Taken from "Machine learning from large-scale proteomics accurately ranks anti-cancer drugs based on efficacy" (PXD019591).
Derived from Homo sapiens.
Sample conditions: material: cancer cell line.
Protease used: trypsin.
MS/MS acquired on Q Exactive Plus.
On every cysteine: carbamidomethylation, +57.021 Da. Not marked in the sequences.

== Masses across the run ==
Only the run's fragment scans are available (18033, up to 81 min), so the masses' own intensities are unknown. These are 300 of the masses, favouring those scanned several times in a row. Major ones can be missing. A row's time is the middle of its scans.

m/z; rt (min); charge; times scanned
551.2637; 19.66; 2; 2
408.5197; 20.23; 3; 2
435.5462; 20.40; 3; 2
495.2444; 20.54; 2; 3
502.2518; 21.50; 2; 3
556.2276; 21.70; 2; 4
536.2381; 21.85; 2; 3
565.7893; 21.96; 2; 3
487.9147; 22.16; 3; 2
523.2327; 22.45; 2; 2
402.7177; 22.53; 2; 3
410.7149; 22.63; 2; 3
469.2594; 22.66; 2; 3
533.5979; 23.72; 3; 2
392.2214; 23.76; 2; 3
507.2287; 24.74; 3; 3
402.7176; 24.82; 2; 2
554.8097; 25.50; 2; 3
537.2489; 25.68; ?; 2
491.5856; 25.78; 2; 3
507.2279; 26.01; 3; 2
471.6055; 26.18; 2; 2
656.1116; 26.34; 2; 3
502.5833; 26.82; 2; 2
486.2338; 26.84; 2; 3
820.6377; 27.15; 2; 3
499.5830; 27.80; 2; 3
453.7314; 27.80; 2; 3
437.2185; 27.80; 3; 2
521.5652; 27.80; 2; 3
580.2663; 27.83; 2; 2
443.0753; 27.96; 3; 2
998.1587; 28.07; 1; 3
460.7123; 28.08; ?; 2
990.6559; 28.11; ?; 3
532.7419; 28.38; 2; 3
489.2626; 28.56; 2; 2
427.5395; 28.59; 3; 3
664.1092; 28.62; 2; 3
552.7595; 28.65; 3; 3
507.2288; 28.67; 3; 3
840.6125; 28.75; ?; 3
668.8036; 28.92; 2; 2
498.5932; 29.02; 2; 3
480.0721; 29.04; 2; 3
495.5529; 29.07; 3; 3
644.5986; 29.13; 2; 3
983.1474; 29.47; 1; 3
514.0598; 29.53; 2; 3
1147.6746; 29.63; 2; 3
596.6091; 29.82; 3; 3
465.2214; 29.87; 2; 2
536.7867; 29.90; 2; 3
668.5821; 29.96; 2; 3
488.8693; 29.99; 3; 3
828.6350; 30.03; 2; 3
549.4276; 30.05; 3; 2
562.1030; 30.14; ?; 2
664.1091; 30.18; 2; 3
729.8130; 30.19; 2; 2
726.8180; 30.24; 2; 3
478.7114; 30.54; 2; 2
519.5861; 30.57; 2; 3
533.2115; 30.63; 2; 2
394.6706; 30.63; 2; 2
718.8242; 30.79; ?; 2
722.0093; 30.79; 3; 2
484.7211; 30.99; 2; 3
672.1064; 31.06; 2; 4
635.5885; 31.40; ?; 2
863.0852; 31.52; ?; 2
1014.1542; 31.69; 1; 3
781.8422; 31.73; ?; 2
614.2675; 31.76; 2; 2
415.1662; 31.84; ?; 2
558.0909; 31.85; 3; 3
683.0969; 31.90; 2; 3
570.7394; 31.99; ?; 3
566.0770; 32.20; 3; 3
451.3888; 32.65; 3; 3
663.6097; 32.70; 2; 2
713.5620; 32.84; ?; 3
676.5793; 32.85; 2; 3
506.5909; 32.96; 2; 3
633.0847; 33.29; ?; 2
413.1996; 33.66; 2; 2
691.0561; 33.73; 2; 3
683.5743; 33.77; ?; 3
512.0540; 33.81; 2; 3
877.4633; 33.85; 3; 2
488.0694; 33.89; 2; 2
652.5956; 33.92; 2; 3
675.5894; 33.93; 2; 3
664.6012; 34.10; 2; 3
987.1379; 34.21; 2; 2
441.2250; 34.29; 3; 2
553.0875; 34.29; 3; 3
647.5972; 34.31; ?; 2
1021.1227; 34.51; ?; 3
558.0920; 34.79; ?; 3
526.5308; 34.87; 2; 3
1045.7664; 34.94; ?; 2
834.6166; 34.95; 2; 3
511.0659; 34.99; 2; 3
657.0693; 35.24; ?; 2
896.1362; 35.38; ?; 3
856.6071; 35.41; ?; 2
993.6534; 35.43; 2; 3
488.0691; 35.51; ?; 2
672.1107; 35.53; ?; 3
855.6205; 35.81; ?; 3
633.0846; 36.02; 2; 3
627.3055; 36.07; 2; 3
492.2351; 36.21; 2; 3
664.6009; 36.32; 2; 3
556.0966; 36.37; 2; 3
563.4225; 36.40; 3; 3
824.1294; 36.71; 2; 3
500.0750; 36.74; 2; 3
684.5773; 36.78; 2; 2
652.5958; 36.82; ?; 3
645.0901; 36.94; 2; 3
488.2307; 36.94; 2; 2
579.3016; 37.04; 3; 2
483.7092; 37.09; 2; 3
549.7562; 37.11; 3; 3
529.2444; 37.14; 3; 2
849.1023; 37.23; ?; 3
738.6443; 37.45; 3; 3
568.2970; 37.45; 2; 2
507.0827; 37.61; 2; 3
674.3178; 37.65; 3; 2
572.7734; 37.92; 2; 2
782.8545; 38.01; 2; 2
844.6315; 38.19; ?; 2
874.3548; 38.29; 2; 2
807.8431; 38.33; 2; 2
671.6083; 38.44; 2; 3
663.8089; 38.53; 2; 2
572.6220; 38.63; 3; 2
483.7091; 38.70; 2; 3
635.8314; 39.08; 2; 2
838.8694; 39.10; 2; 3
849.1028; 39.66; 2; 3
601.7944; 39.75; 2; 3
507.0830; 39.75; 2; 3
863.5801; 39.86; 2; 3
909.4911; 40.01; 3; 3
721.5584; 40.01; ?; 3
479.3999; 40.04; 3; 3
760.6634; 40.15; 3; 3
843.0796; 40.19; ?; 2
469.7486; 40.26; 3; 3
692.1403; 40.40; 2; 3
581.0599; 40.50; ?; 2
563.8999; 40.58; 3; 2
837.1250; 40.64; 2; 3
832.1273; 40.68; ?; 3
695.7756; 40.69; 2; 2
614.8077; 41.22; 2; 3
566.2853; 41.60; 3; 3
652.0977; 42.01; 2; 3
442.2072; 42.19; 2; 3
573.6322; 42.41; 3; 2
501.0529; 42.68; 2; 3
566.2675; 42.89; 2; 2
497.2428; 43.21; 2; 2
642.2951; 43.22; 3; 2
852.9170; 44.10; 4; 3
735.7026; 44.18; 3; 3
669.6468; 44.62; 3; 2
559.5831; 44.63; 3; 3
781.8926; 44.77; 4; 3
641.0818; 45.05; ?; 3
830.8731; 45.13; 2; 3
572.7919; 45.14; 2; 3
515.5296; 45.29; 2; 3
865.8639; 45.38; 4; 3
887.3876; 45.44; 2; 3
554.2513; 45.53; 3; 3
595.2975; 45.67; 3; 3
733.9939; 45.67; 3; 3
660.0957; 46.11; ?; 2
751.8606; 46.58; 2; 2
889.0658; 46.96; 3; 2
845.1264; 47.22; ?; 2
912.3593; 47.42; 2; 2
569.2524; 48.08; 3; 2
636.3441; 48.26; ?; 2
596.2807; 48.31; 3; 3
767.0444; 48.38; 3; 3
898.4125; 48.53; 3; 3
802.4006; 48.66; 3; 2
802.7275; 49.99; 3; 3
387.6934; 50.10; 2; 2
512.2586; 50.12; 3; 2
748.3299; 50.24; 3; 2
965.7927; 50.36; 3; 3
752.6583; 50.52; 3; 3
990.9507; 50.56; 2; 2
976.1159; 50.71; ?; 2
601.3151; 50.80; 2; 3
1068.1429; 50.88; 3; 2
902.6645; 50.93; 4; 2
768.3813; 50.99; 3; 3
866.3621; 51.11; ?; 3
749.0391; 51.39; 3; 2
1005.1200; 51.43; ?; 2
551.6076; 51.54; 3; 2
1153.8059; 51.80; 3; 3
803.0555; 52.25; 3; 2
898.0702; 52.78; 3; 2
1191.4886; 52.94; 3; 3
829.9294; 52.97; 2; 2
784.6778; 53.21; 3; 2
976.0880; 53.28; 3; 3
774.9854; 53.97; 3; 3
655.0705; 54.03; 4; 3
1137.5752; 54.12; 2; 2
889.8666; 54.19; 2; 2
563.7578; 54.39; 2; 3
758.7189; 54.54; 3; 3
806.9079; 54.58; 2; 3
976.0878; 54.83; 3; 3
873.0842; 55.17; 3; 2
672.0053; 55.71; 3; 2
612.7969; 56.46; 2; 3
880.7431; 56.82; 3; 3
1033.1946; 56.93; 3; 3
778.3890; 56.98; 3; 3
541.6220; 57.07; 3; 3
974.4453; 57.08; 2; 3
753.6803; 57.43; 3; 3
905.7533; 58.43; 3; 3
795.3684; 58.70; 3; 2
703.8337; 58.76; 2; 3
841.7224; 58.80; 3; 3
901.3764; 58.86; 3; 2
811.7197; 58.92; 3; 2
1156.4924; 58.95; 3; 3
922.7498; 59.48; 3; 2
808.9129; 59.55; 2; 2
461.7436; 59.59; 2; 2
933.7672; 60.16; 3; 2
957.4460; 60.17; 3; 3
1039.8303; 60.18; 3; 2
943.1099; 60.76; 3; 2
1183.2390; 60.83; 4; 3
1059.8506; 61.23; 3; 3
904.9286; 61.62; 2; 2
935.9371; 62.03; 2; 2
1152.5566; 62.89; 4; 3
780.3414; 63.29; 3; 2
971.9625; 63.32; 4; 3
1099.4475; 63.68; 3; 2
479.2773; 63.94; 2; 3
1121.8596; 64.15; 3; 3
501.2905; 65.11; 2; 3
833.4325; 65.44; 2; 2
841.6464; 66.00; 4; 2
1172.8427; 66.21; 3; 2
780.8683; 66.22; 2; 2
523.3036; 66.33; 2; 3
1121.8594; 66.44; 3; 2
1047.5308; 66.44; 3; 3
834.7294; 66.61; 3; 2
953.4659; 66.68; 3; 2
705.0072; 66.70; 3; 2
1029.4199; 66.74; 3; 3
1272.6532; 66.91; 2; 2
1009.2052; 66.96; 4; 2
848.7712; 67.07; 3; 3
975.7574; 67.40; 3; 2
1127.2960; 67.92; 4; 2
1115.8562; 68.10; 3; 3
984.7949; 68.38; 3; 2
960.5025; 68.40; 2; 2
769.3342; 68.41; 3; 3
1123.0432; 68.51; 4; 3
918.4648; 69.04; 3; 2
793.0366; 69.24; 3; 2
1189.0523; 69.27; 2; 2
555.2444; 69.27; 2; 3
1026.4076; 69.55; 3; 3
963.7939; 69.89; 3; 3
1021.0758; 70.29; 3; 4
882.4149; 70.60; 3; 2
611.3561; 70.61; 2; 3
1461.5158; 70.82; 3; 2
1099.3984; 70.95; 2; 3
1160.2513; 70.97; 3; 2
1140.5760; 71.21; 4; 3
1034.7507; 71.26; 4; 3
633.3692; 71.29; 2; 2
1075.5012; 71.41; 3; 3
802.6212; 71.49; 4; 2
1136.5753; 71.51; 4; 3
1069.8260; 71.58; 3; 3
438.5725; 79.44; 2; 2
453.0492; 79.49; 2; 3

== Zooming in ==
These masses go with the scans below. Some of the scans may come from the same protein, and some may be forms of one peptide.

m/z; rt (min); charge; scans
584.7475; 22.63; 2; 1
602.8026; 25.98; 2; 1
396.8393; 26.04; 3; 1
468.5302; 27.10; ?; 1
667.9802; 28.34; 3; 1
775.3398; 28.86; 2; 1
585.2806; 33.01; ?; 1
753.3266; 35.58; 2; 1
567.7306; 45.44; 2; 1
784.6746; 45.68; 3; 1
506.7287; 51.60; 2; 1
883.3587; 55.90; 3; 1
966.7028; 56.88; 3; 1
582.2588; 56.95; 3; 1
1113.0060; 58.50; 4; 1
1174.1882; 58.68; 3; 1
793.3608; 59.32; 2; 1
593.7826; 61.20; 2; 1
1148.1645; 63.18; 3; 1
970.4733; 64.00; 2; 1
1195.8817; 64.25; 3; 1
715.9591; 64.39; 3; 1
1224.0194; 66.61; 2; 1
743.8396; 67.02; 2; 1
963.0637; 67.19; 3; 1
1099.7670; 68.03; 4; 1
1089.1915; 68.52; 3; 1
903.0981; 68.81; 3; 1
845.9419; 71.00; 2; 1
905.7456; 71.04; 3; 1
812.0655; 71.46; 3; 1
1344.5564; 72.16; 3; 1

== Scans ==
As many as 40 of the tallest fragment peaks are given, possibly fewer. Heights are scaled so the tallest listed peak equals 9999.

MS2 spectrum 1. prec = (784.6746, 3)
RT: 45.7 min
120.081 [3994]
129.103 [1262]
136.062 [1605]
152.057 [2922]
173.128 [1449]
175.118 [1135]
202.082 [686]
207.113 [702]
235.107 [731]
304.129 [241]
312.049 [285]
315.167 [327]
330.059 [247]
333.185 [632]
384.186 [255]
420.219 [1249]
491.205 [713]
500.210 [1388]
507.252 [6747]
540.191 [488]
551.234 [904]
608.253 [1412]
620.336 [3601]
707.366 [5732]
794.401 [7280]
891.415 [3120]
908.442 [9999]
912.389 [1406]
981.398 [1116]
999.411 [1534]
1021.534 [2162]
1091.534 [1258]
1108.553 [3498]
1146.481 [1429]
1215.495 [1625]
Putative peptide: GVS[Phospho]GDRDENSFSLNSSISSSAR, 95%
Fragment assignments: {"120.081": "immonium F", "129.103": "a(2)", "175.118": "y(1)", "202.082": "int NS", "207.113": "int SF-CO", "235.107": "int SF", "315.167": "int SLN", "333.185": "y(3)", "420.219": "y(4)", "500.210": "b(10)-H3PO4(2+)", "507.252": "y(5)", "540.191": "b(10)-H2O(2+)", "620.336": "y(6)", "707.366": "y(7)", "794.401": "y(8)", "891.415": "y(9)-NH3", "908.442": "y(9)", "912.389": "b(9)-H3PO4", "999.411": "b(10)-H3PO4", "1021.534": "y(10)", "1091.534": "y(11)-NH3", "1108.553": "y(11)", "1146.481": "b(11)-H3PO4"}

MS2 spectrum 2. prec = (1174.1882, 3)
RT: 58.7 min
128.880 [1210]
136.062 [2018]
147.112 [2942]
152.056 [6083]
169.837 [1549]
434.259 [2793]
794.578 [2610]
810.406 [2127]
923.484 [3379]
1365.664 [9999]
Putative peptide: SNSTGQINFS[Phospho]PGDNQAQSEIGEQQLDFNSTVK, 35%; SNSTGQINFSPGDNQAQS[Phospho]EIGEQQLDFNSTVK, 5%; S[Phospho]NSTGQINFSPGDNQAQSEIGEQQLDFNSTVK, 5%; SNS[Phospho]TGQINFSPGDNQAQSEIGEQQLDFNSTVK, 5%
Fragment assignments (first sequence): {"147.112": "y(1)", "434.259": "y(4)", "810.406": "y(7)", "923.484": "y(8)", "1365.664": "y(12)"}

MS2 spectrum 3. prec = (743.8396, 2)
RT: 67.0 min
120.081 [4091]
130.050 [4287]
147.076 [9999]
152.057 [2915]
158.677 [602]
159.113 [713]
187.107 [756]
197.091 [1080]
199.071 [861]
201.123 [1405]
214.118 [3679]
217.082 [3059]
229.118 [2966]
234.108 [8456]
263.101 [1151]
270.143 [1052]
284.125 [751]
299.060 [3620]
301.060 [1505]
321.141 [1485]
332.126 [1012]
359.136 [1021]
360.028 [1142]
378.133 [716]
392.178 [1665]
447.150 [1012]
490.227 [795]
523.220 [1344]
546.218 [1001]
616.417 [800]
Putative peptide: IDFDSVSSIMASSQ, 90%
Fragment assignments: {"120.081": "immonium F", "130.050": "y(1)-NH3", "147.076": "y(1)", "159.113": "int SV-CO", "187.107": "int SV", "201.123": "a(2)", "217.082": "y(2)-NH3", "229.118": "b(2)", "234.108": "y(2)", "263.101": "int DF", "321.141": "y(3)", "392.178": "y(4)", "523.220": "y(5)"}

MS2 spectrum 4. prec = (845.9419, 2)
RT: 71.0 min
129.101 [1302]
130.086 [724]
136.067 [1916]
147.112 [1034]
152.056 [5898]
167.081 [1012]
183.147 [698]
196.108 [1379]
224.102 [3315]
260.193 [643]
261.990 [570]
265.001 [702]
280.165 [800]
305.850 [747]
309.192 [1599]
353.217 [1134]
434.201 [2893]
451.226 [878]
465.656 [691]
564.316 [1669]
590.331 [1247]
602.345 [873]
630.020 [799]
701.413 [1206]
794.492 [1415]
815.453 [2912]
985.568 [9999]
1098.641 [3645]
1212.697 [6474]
Putative peptide: TS[Phospho]PINLGLNVNDLLK, 90%; T[Phospho]SPINLGLNVNDLLK, 10%
Fragment assignments (first sequence): {"129.101": "y(1)-H2O", "130.086": "y(1)-NH3", "147.112": "y(1)", "260.193": "y(2)", "602.345": "y(5)", "701.413": "y(6)", "815.453": "y(7)", "985.568": "y(9)", "1098.641": "y(10)", "1212.697": "y(11)"}

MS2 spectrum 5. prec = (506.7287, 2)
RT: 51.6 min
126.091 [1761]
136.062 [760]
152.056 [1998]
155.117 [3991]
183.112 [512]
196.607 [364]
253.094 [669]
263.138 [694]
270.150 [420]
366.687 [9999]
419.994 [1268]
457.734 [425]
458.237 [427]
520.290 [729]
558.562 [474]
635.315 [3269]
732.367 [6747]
Putative peptide: S[Phospho]LPDRTPF, 99%
Fragment assignments: {"183.112": "b(2)-H3PO4", "253.094": "a(2)", "263.138": "y(2)", "366.687": "y(6)(2+)", "520.290": "y(4)", "635.315": "y(5)", "732.367": "y(6)"}

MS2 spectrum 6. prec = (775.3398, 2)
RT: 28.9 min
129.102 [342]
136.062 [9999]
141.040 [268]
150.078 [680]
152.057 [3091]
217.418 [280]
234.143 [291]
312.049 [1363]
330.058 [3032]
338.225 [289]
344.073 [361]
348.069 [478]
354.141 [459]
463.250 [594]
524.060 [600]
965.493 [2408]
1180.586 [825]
Putative peptide: TS[Phospho]TGSASSSAAVAASSK, 40%; T[Phospho]STGSASSSAAVAASSK, 25%; TST[Phospho]GSASSSAAVAASSK, 15%
Fragment assignments (first sequence): {"129.102": "y(1)-H2O", "234.143": "y(2)", "463.250": "y(5)", "965.493": "y(11)", "1180.586": "y(14)"}

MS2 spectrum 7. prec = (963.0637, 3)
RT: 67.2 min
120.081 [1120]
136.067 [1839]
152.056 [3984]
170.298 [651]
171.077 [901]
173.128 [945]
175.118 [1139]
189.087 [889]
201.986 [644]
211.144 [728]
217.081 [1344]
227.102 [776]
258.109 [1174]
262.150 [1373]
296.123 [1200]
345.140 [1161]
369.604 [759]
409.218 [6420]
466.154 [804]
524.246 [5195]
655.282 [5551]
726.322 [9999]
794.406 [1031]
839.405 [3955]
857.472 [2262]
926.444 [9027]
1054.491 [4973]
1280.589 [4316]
Putative peptide: SEQSSMSIEFGQES[Phospho]PEQSLAMDFSR, 55%; SEQS[Phospho]SMSIEFGQESPEQSLAMDFSR, 15%; SEQSS[Phospho]MSIEFGQESPEQSLAMDFSR, 15%; SEQSSMS[Phospho]IEFGQESPEQSLAMDFSR, 10%
Fragment assignments (first sequence): {"120.081": "immonium F", "175.118": "y(1)", "189.087": "a(2)", "217.081": "b(2)", "227.102": "int PE", "258.109": "int EQ", "262.150": "y(2)", "345.140": "b(3)", "409.218": "y(3)", "524.246": "y(4)", "655.282": "y(5)", "726.322": "y(6)", "839.405": "y(7)", "926.444": "y(8)", "1054.491": "y(9)", "1280.589": "y(11)"}

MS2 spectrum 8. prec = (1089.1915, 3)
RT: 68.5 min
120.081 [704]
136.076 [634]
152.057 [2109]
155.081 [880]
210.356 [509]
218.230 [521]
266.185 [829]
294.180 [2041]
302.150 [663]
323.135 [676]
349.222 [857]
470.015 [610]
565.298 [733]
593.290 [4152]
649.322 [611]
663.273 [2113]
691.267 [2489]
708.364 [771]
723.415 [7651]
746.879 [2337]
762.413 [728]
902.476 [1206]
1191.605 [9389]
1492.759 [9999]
Putative peptide: SET[Phospho]PPVPPPPPYLASYPGFPENGAPGPPISR, 35%; S[Phospho]ETPPVPPPPPYLASYPGFPENGAPGPPISR, 20%
Fragment assignments (first sequence): {"120.081": "immonium F", "136.076": "immonium Y", "155.081": "int PG", "294.180": "int PPV", "302.150": "int PGF", "593.290": "b(6)-H3PO4", "663.273": "a(6)", "691.267": "b(6)", "723.415": "y(7)", "746.879": "y(15)(2+)", "1191.605": "y(12)", "1492.759": "y(15)"}

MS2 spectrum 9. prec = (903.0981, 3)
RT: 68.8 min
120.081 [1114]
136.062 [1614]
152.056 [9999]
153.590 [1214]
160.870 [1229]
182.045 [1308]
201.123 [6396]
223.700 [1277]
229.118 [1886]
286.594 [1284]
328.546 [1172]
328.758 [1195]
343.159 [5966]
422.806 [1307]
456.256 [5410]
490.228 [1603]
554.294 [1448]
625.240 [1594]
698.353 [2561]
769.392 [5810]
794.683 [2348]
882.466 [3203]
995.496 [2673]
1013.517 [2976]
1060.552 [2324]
Putative peptide: DLNFLEDNPS[Phospho]LKDIMLANQPSPR, 90%
Fragment assignments: {"120.081": "immonium F", "201.123": "a(2)", "229.118": "b(2)", "343.159": "b(3)", "456.256": "y(4)", "490.228": "b(4)", "698.353": "y(6)", "769.392": "y(7)", "882.466": "y(8)", "995.496": "y(9)-H2O", "1013.517": "y(9)", "1060.552": "y(19)-H3PO4(2+)"}

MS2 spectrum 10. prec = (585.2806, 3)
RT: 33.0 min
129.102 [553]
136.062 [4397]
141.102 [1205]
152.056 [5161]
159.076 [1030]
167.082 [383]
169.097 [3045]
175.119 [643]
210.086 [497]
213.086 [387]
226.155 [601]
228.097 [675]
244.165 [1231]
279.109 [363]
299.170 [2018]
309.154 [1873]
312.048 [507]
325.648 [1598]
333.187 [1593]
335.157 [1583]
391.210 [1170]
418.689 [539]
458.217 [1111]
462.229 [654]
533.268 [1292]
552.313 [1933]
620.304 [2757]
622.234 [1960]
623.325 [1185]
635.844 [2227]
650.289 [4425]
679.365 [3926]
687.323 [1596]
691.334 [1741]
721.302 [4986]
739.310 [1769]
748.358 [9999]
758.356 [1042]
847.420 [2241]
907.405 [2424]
Putative peptide: RASS[Phospho]ASVPAVGASAEGTR, 50%; RAS[Phospho]SASVPAVGASAEGTR, 45%
Fragment assignments (first sequence): {"141.102": "int PA-CO", "159.076": "int AS", "169.097": "int PA", "175.119": "y(1)", "299.170": "int AVGA", "333.187": "y(3)", "418.689": "b(8)(2+)", "462.229": "y(4)", "533.268": "y(5)", "620.304": "y(6)", "622.234": "b(6)-H2O", "691.334": "y(7)", "721.302": "b(7)-H2O", "739.310": "b(7)", "748.358": "y(8)", "847.420": "y(9)", "907.405": "b(9)"}

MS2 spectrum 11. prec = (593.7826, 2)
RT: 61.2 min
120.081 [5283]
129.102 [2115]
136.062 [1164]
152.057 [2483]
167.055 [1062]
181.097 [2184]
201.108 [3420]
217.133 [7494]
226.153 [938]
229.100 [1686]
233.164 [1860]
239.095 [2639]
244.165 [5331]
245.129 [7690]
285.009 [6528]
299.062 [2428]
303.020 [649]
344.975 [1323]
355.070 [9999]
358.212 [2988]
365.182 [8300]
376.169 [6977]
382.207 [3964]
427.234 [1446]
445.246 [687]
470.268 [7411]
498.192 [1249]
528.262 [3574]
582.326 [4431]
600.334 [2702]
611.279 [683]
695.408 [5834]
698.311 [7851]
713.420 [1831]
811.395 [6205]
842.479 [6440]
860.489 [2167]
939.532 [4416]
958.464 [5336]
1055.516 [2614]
Putative peptide: MPFLSISS[Phospho]PK, 85%; MPFLSIS[Phospho]SPK, 15%
Fragment assignments (first sequence): {"120.081": "immonium F", "129.102": "y(1)-H2O", "201.108": "a(2)", "226.153": "y(2)-H2O", "229.100": "b(2)", "244.165": "y(2)", "358.212": "int PFL", "376.169": "b(3)", "445.246": "int PFLS", "498.192": "y(4)", "528.262": "y(9)(2+)", "600.334": "y(6)-H3PO4", "611.279": "y(5)", "698.311": "y(6)", "713.420": "y(7)-H3PO4", "811.395": "y(7)", "860.489": "y(8)-H3PO4", "958.464": "y(8)", "1055.516": "y(9)"}

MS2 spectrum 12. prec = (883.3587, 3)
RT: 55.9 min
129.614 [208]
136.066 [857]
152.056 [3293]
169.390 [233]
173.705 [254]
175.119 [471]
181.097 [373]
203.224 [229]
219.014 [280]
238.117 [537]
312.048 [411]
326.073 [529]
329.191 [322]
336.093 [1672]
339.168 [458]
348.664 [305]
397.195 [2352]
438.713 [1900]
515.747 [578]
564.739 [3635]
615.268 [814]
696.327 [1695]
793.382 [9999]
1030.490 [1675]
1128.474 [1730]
Putative peptide: S[Phospho]GTSTPTT[Phospho]PGSTAITPGT[Phospho]PPSYSSR, 25%; S[Phospho]GTST[Phospho]PTTPGSTAITPGT[Phospho]PPSYSSR, 20%; S[Phospho]GTS[Phospho]TPTTPGSTAITPGT[Phospho]PPSYSSR, 10%; S[Phospho]GTSTPTTPGS[Phospho]TAITPGT[Phospho]PPSYSSR, 5%
Fragment assignments (first sequence): {"175.119": "y(1)", "326.073": "b(3)", "336.093": "int T[Phospho]PG", "348.664": "y(6)(2+)", "397.195": "y(7)(2+)", "438.713": "y(8)-H3PO4(2+)", "515.747": "y(10)-H3PO4(2+)", "564.739": "y(10)(2+)", "615.268": "y(11)(2+)", "696.327": "y(6)", "793.382": "y(7)", "1030.490": "y(10)-H3PO4", "1128.474": "y(10)"}

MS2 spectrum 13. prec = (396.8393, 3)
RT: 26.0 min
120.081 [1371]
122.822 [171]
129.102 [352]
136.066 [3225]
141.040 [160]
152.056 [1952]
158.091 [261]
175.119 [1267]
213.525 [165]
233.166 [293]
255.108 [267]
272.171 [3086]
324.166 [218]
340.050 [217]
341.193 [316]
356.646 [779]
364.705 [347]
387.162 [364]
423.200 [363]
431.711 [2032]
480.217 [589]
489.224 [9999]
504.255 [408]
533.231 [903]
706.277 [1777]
Putative peptide: unidentified

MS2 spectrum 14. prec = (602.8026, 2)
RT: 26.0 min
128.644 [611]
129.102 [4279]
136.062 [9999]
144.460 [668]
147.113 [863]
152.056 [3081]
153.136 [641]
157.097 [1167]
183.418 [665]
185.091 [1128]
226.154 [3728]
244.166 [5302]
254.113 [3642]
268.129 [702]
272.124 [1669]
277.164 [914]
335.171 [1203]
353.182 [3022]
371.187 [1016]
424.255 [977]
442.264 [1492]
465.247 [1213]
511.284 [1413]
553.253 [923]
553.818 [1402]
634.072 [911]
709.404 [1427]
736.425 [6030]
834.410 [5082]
Putative peptide: SPSVPKS[Phospho]PTPK, 90%; SPSVPKSPT[Phospho]PK, 5%
Fragment assignments (first sequence): {"129.102": "y(1)-H2O", "147.113": "y(1)", "157.097": "a(2)", "185.091": "b(2)", "226.154": "y(2)-H2O", "244.166": "y(2)", "254.113": "b(3)-H2O", "272.124": "b(3)", "353.182": "b(4)-H2O", "424.255": "y(4)-H2O", "442.264": "y(4)", "511.284": "y(5)-H3PO4", "553.818": "prec-H3PO4(2+)", "834.410": "y(7)"}

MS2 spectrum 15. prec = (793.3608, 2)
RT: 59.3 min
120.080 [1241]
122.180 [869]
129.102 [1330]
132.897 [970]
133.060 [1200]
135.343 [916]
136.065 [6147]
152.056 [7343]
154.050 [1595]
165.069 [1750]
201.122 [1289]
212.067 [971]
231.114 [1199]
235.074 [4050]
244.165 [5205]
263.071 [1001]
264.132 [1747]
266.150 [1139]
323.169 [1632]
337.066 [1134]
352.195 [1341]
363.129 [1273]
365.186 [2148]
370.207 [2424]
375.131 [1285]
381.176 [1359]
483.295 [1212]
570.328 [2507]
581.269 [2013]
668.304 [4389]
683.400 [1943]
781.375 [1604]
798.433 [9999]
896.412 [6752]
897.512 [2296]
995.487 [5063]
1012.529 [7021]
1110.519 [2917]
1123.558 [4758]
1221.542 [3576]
Putative peptide: ISM[Oxidation]QDVDLSLGS[Phospho]PK, 99%
Fragment assignments: {"129.102": "y(1)-H2O", "201.122": "b(2)", "235.074": "int SM[Oxidation]", "244.165": "y(2)", "370.207": "y(4)-H3PO4", "483.295": "y(5)-H3PO4", "570.328": "y(6)-H3PO4", "581.269": "y(5)", "668.304": "y(6)", "683.400": "y(7)-H3PO4", "781.375": "y(7)", "798.433": "y(8)-H3PO4", "896.412": "y(8)", "897.512": "y(9)-H3PO4", "995.487": "y(9)", "1012.529": "y(10)-H3PO4", "1110.519": "y(10)", "1221.542": "y(11)-NH3"}

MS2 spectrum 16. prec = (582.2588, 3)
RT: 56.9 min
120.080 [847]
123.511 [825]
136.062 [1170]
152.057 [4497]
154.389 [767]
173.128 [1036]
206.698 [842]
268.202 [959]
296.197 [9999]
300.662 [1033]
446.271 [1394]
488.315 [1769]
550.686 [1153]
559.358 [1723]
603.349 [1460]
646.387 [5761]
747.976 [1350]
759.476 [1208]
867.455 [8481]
Putative peptide: SGSES[Phospho]EEAELSLSLAR, 30%; SGS[Phospho]ESEEAELSLSLAR, 30%; S[Phospho]GSESEEAELSLSLAR, 30%
Fragment assignments (first sequence): {"446.271": "y(4)", "559.358": "y(5)", "646.387": "y(6)", "759.476": "y(7)"}

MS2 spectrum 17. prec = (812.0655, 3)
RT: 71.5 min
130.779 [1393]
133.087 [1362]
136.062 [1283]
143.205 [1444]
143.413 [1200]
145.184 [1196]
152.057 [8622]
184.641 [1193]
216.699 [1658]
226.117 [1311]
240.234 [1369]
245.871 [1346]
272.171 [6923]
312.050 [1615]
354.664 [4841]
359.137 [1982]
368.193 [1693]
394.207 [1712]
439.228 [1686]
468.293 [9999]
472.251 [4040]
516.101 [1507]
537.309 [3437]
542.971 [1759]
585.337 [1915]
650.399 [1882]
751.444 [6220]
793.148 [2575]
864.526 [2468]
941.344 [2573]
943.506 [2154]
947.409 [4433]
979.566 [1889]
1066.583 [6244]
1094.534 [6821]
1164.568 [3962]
Putative peptide: GPAAAAAGYGCPLLSDLTLS[Phospho]PVPR, 99%
Fragment assignments: {"226.117": "b(3)", "272.171": "y(2)", "368.193": "b(5)", "439.228": "b(6)", "468.293": "y(4)", "537.309": "y(5)-H3PO4", "650.399": "y(6)-H3PO4", "751.444": "y(7)-H3PO4", "864.526": "y(8)-H3PO4", "947.409": "b(11)", "979.566": "y(9)-H3PO4", "1066.583": "y(10)-H3PO4", "1164.568": "y(10)"}

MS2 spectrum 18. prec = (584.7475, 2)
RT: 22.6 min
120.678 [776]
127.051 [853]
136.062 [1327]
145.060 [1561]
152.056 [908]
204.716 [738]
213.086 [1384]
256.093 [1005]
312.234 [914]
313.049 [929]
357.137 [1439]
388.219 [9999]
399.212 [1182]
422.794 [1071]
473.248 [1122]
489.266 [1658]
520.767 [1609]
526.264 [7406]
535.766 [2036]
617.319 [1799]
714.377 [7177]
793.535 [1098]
Putative peptide: GSET[Phospho]PGATPGSK, 90%; GS[Phospho]ETPGATPGSK, 10%
Fragment assignments (first sequence): {"127.051": "b(2)-H2O", "145.060": "b(2)", "256.093": "b(3)-H2O", "357.137": "b(4)-H3PO4", "388.219": "y(4)", "399.212": "y(9)-H3PO4(2+)", "489.266": "y(5)", "617.319": "y(7)", "714.377": "y(8)"}

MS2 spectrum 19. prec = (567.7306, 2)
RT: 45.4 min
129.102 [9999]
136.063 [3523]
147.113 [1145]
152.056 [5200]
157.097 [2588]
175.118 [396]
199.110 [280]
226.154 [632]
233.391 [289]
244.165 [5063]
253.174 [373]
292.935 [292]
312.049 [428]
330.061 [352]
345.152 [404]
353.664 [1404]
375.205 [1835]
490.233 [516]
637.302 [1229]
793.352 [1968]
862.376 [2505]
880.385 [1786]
Putative peptide: GVSS[Phospho]SFDMPK, 45%; GVSSS[Phospho]FDMPK, 35%; GVS[Phospho]SSFDMPK, 15%
Fragment assignments (first sequence): {"129.102": "a(2)", "147.113": "y(1)", "157.097": "b(2)", "226.154": "y(2)-H2O", "244.165": "y(2)", "353.664": "y(6)-H2O(2+)", "375.205": "y(3)", "490.233": "y(4)", "637.302": "y(5)", "793.352": "y(7)-H3PO4", "880.385": "y(8)-H3PO4"}

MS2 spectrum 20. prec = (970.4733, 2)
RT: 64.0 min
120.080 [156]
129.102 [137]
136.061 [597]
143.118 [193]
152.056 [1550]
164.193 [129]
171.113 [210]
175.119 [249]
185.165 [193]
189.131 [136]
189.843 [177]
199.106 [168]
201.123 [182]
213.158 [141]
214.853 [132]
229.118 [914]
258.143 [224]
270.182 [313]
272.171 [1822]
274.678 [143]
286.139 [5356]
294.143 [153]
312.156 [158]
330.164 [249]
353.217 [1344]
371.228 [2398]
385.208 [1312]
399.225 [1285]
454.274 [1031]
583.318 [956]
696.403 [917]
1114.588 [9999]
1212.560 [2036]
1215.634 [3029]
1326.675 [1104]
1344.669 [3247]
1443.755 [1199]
Putative peptide: LDGLVETPTGYIES[Phospho]LPR, 99%
Fragment assignments: {"143.118": "int GL-CO", "171.113": "int GL", "175.119": "y(1)", "185.165": "int LV-CO", "199.106": "int TP", "201.123": "a(2)", "213.158": "int LV", "229.118": "b(2)", "258.143": "a(3)", "270.182": "int GLV", "272.171": "y(2)", "286.139": "b(3)", "312.156": "int VET-H2O", "330.164": "int VET", "371.228": "a(4)", "385.208": "int DGLV", "399.225": "b(4)", "454.274": "y(4)-H3PO4", "583.318": "y(5)-H3PO4", "696.403": "y(6)-H3PO4", "1114.588": "y(10)-H3PO4", "1212.560": "y(10)", "1215.634": "y(11)-H3PO4", "1344.669": "y(12)-H3PO4", "1443.755": "y(13)-H3PO4"}

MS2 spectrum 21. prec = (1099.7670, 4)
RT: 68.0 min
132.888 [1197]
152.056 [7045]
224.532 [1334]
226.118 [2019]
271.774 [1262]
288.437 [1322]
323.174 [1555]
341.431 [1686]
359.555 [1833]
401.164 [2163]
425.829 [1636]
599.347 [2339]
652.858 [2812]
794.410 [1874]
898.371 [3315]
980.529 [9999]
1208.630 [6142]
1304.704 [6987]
Putative peptide: S[Phospho]PGVEWEMPLATDSPTSDPTEVVNGISSQPQVPFHPNLQK, 55%
Fragment assignments: {"226.118": "int QP", "323.174": "b(4)-H3PO4", "401.164": "int TDSP", "599.347": "y(5)", "652.858": "y(11)(2+)", "898.371": "b(8)-H3PO4", "980.529": "y(8)", "1208.630": "y(22)(2+)", "1304.704": "y(11)"}

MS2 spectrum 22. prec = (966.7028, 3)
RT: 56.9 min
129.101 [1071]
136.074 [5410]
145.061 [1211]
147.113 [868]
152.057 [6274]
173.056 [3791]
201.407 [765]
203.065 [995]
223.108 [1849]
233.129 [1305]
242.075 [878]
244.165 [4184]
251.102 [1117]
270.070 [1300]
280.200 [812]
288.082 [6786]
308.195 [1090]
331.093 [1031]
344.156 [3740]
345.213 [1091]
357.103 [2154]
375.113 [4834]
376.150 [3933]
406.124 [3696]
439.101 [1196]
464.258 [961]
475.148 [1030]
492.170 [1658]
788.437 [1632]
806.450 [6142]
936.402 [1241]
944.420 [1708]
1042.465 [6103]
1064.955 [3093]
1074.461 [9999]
Putative peptide: DGDSYDPYDFS[Phospho]DTEEEM[Oxidation]PQVHTPK, 45%; DGDSYDPYDFSDT[Phospho]EEEM[Oxidation]PQVHTPK, 35%; DGDSYDPYDFSDTEEEM[Oxidation]PQVHT[Phospho]PK, 5%
Fragment assignments (first sequence): {"129.101": "y(1)-H2O", "136.074": "immonium Y", "145.061": "a(2)", "147.113": "y(1)", "173.056": "b(2)", "203.065": "int DS", "223.108": "int SY-CO", "233.129": "y(4)-NH3(2+)", "244.165": "y(2)", "251.102": "int SY", "270.070": "b(3)-H2O", "288.082": "b(3)", "345.213": "y(3)", "357.103": "b(4)-H2O", "375.113": "b(4)", "376.150": "int YDP", "406.124": "int EEM[Oxidation]", "464.258": "y(4)-H2O", "788.437": "y(7)-H2O", "806.450": "y(7)", "1074.461": "y(18)-H3PO4(2+)"}

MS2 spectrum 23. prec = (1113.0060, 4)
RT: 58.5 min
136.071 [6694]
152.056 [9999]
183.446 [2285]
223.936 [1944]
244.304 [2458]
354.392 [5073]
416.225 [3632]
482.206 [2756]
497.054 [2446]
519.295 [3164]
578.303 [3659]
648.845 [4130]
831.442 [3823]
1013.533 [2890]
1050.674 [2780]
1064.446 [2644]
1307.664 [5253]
Putative peptide: NENLQLGPLGRDPPQECSTFSPTDSGEEPGQLS[Phospho]PGVQFQR, 40%; NENLQLGPLGRDPPQECSTFS[Phospho]PTDSGEEPGQLSPGVQFQR, 10%
Fragment assignments (first sequence): {"416.225": "y(7)(2+)", "578.303": "y(4)", "831.442": "y(7)", "1013.533": "y(9)-H3PO4", "1307.664": "b(12)"}

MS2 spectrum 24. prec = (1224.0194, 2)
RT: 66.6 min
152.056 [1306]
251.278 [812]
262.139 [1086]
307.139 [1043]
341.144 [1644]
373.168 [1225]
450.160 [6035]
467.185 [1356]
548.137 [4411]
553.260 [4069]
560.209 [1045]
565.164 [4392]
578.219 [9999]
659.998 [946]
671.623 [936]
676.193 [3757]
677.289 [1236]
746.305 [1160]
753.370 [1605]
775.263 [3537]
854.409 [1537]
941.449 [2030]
Putative peptide: [Gln->pyro-Glu]-QGS[Phospho]PDQVSPVSEMTSTSLYQDK, 90%
Fragment assignments: {"262.139": "y(2)", "341.144": "int PDQ", "373.168": "y(3)-NH3", "450.160": "b(5)-H3PO4", "548.137": "b(5)", "553.260": "y(4)", "578.219": "b(6)-H3PO4", "676.193": "b(6)", "677.289": "b(7)-H3PO4", "753.370": "y(6)", "775.263": "b(7)", "854.409": "y(7)", "941.449": "y(8)"}

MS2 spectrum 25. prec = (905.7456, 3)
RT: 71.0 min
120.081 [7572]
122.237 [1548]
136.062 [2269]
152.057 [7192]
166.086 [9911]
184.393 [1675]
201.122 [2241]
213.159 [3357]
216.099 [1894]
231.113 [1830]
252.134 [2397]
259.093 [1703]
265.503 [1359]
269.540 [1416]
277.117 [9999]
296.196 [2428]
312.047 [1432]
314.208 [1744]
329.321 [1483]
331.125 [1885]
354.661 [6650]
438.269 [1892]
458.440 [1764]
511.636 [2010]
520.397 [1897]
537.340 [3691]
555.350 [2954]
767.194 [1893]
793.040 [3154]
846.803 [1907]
Putative peptide: IVTVAAISQDSNPAT[Phospho]PNVSTNMEEF, 25%; IVTVAAISQDSNPATPNVS[Phospho]TNMEEF, 20%; IVTVAAISQDSNPATPNVST[Phospho]NMEEF, 10%; IVTVAAISQDS[Phospho]NPATPNVSTNMEEF, 5%
Fragment assignments (first sequence): {"120.081": "immonium F", "166.086": "y(1)", "201.122": "int VT", "213.159": "b(2)", "216.099": "int SQ", "259.093": "int EE", "277.117": "y(2)-H2O", "296.196": "b(3)-H2O", "314.208": "b(3)", "331.125": "int SQD", "537.340": "b(6)-H2O", "555.350": "b(6)"}

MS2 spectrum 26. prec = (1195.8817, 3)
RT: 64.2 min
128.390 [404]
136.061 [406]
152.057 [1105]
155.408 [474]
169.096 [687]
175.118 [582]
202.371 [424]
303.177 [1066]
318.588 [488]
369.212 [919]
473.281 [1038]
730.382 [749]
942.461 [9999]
Putative peptide: GPS[Phospho]PLVTMTPAVPAVTPVDEESSDGEPDQEAVQR, 20%; GPSPLVTMT[Phospho]PAVPAVTPVDEESSDGEPDQEAVQR, 15%; GPSPLVTMTPAVPAVT[Phospho]PVDEESSDGEPDQEAVQR, 10%; GPSPLVTMTPAVPAVTPVDEESS[Phospho]DGEPDQEAVQR, 5%
Fragment assignments (first sequence): {"169.096": "int PA", "175.118": "y(1)", "303.177": "y(2)", "369.212": "int TPAV", "473.281": "y(4)", "730.382": "y(6)", "942.461": "y(8)"}

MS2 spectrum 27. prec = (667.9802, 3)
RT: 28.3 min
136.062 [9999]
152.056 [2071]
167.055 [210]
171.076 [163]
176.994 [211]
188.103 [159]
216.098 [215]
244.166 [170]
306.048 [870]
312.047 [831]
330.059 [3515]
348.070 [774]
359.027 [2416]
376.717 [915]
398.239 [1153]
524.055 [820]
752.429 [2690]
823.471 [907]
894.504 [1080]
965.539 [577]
Putative peptide: QSSGPSSS[Phospho]PAAAAAPEKPGPK, 55%; QSSGPSS[Phospho]SPAAAAAPEKPGPK, 10%; QSS[Phospho]GPSSSPAAAAAPEKPGPK, 10%; QSSGPS[Phospho]SSPAAAAAPEKPGPK, 10%
Fragment assignments (first sequence): {"188.103": "a(2)", "216.098": "b(2)", "244.166": "y(2)", "376.717": "y(7)(2+)", "398.239": "y(4)", "752.429": "y(7)", "823.471": "y(8)", "894.504": "y(9)", "965.539": "y(10)"}

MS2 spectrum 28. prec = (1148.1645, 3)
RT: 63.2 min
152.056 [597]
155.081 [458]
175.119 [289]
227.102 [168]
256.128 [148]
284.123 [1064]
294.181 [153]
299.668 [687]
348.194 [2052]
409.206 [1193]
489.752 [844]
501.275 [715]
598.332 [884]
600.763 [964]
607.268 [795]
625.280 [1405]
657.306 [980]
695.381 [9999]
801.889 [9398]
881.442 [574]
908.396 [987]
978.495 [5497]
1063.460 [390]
Putative peptide: DPDS[Phospho]NPYSLLDTSEPEPPVDSEPGEPPPASAR, 15%; DPDSNPYSLLDTS[Phospho]EPEPPVDSEPGEPPPASAR, 15%; DPDSNPYS[Phospho]LLDTSEPEPPVDSEPGEPPPASAR, 10%; DPDSNPY[Phospho]SLLDTSEPEPPVDSEPGEPPPASAR, 10%
Fragment assignments (first sequence): {"155.081": "int PG", "175.119": "y(1)", "227.102": "int EP", "256.128": "int PAS", "284.123": "int EPG", "294.181": "int PPV", "299.668": "y(6)(2+)", "348.194": "y(7)(2+)", "409.206": "int PPVD", "489.752": "y(10)(2+)", "501.275": "y(5)", "598.332": "y(6)", "625.280": "int PPVDSE", "695.381": "y(7)", "801.889": "y(16)(2+)", "881.442": "y(9)", "978.495": "y(10)"}

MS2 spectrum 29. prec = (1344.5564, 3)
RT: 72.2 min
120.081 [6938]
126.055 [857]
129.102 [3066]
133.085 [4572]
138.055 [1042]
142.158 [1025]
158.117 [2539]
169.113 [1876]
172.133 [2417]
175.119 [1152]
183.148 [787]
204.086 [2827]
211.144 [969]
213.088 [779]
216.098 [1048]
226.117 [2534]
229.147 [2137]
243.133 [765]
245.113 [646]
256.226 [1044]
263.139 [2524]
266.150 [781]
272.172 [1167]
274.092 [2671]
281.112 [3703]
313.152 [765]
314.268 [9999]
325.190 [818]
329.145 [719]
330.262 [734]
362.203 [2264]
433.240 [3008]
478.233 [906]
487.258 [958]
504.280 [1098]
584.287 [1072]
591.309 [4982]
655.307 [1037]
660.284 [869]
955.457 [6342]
Putative peptide: SQSEESASAFSADDLMSIDLAEQMANDSDDS[Phospho]ISAATNK, 25%; SQSEESASAFSADDLMSIDLAEQMANDS[Phospho]DDSISAATNK, 25%
Fragment assignments (first sequence): {"120.081": "immonium F", "129.102": "y(1)-H2O", "216.098": "b(2)", "329.145": "int AEQ", "362.203": "y(3)", "433.240": "y(4)", "504.280": "y(5)", "591.309": "y(6)", "660.284": "y(13)-H3PO4(2+)"}

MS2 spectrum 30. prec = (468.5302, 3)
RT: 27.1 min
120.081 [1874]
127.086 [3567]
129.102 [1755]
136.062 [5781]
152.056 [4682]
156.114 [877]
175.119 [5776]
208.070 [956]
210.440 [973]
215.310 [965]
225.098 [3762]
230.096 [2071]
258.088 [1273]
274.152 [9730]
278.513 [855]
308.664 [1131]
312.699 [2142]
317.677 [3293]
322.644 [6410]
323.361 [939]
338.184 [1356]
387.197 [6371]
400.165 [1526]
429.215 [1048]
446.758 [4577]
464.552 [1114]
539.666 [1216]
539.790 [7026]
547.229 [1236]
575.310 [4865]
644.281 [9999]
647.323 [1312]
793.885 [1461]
Putative peptide: SHIAS[Phospho]PSPCPDR, 80%; SHIASPS[Phospho]PCPDR, 20%
Fragment assignments (first sequence): {"175.119": "y(1)", "225.098": "b(2)", "322.644": "y(5)(2+)", "338.184": "b(3)", "387.197": "y(3)", "547.229": "y(4)", "644.281": "y(5)"}

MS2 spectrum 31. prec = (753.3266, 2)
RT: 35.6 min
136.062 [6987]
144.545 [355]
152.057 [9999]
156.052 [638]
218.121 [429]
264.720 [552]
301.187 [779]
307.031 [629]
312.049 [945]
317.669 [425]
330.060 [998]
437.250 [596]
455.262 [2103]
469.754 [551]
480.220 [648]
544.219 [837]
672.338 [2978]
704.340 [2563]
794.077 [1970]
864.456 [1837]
Putative peptide: [Acetyl]-M[Oxidation]ERS[Phospho]PPQSPGPGK, 85%
Fragment assignments: {"301.187": "y(3)", "455.262": "y(5)", "544.219": "b(4)-H3PO4", "704.340": "prec-H3PO4(2+)", "864.456": "y(9)"}

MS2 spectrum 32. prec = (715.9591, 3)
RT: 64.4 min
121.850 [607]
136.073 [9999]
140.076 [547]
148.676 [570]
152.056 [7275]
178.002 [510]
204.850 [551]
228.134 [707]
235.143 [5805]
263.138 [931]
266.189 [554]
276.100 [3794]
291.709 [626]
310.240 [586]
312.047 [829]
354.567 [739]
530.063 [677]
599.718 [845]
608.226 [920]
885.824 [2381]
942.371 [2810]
Putative peptide: unidentified

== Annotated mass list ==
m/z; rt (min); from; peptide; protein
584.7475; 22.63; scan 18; GSET[Phospho]PGATPGSK (site uncertain); SF3B1
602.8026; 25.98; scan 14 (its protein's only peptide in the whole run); SPSVPKS[Phospho]PTPK (site uncertain); PARVA (rests on one peptide)
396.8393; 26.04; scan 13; unknown; -
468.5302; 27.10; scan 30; SHIAS[Phospho]PSPCPDR (site uncertain); OFD1
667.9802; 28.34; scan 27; QSSGPSSS[Phospho]PAAAAAPEKPGPK (site uncertain); CLIP2
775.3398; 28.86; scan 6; TS[Phospho]TGSASSSAAVAASSK (site uncertain); CLIP2
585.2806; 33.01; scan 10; RASS[Phospho]ASVPAVGASAEGTR (site uncertain); PANK2
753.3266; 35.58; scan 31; [Acetyl]-M[Oxidation]ERS[Phospho]PPQSPGPGK; TXNRD3
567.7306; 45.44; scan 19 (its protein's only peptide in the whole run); GVSS[Phospho]SFDMPK (site uncertain); FGD6 (rests on one peptide)
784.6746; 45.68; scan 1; GVS[Phospho]GDRDENSFSLNSSISSSAR; MAP2
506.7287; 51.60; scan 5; S[Phospho]LPDRTPF; DMTN
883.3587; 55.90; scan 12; S[Phospho]GTSTPTT[Phospho]PGSTAITPGT[Phospho]PPSYSSR (only a guess); MAP2, if the peptide is right
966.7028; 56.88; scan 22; DGDSYDPYDFS[Phospho]DTEEEM[Oxidation]PQVHTPK (site uncertain); MCM3
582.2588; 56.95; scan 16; SGSES[Phospho]EEAELSLSLAR (site uncertain); LYSMD2
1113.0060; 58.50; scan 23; NENLQLGPLGRDPPQECSTFSPTDSGEEPGQLS[Phospho]PGVQFQR (only a guess); CDK18, if the peptide is right
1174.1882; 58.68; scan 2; SNSTGQINFS[Phospho]PGDNQAQSEIGEQQLDFNSTVK (only a guess); RFX7, if the peptide is right
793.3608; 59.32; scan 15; ISM[Oxidation]QDVDLSLGS[Phospho]PK; AHNAK
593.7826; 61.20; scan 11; MPFLSISS[Phospho]PK (site uncertain); AHNAK
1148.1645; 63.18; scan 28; DPDS[Phospho]NPYSLLDTSEPEPPVDSEPGEPPPASAR (only a guess); FXR2, if the peptide is right
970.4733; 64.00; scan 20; LDGLVETPTGYIES[Phospho]LPR; NAP1L1
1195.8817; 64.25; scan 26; GPS[Phospho]PLVTMTPAVPAVTPVDEESSDGEPDQEAVQR (only a guess); SIK3, if the peptide is right
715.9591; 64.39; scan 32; unknown; -
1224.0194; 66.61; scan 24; [Gln->pyro-Glu]-QGS[Phospho]PDQVSPVSEMTSTSLYQDK; MAP1B
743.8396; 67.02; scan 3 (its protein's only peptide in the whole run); IDFDSVSSIMASSQ; EIF3K (rests on one peptide)
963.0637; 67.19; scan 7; SEQSSMSIEFGQES[Phospho]PEQSLAMDFSR (site uncertain); MAP1B
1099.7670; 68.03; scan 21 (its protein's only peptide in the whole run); S[Phospho]PGVEWEMPLATDSPTSDPTEVVNGISSQPQVPFHPNLQK (uncertain); DNMBP, if the peptide is right (rests on one peptide)
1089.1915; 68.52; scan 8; SET[Phospho]PPVPPPPPYLASYPGFPENGAPGPPISR (only a guess); PRRC2A, if the peptide is right
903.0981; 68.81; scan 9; DLNFLEDNPS[Phospho]LKDIMLANQPSPR; SIK2
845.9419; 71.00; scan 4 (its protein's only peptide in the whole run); TS[Phospho]PINLGLNVNDLLK (site uncertain); TOB1 (rests on one peptide)
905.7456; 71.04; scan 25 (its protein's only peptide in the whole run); IVTVAAISQDSNPAT[Phospho]PNVSTNMEEF (only a guess); SP4, if the peptide is right (rests on one peptide)
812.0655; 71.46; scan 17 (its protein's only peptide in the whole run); GPAAAAAGYGCPLLSDLTLS[Phospho]PVPR; AHDC1 (rests on one peptide)
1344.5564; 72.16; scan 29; SQSEESASAFSADDLMSIDLAEQMANDSDDS[Phospho]ISAATNK (only a guess); MRE11, if the peptide is right

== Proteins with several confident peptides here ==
- Scans 6 and 27: 2 peptides of CAP-Gly domain-containing linker protein 2 (CLIP2, Q9UDT6). These scans cover residues 23-39 and 47-67 of its 1046 residues.
- Scans 7 and 24: 2 peptides of Microtubule-associated protein 1B (MAP1B, P46821). These scans cover residues 1436-1457 and 1640-1664 of its 2468 residues.
- Scans 11 and 15: 2 peptides of Neuroblast differentiation-associated protein AHNAK (AHNAK, Q09666). These scans cover residues 500-513 and 3405-3414 of its 5890 residues.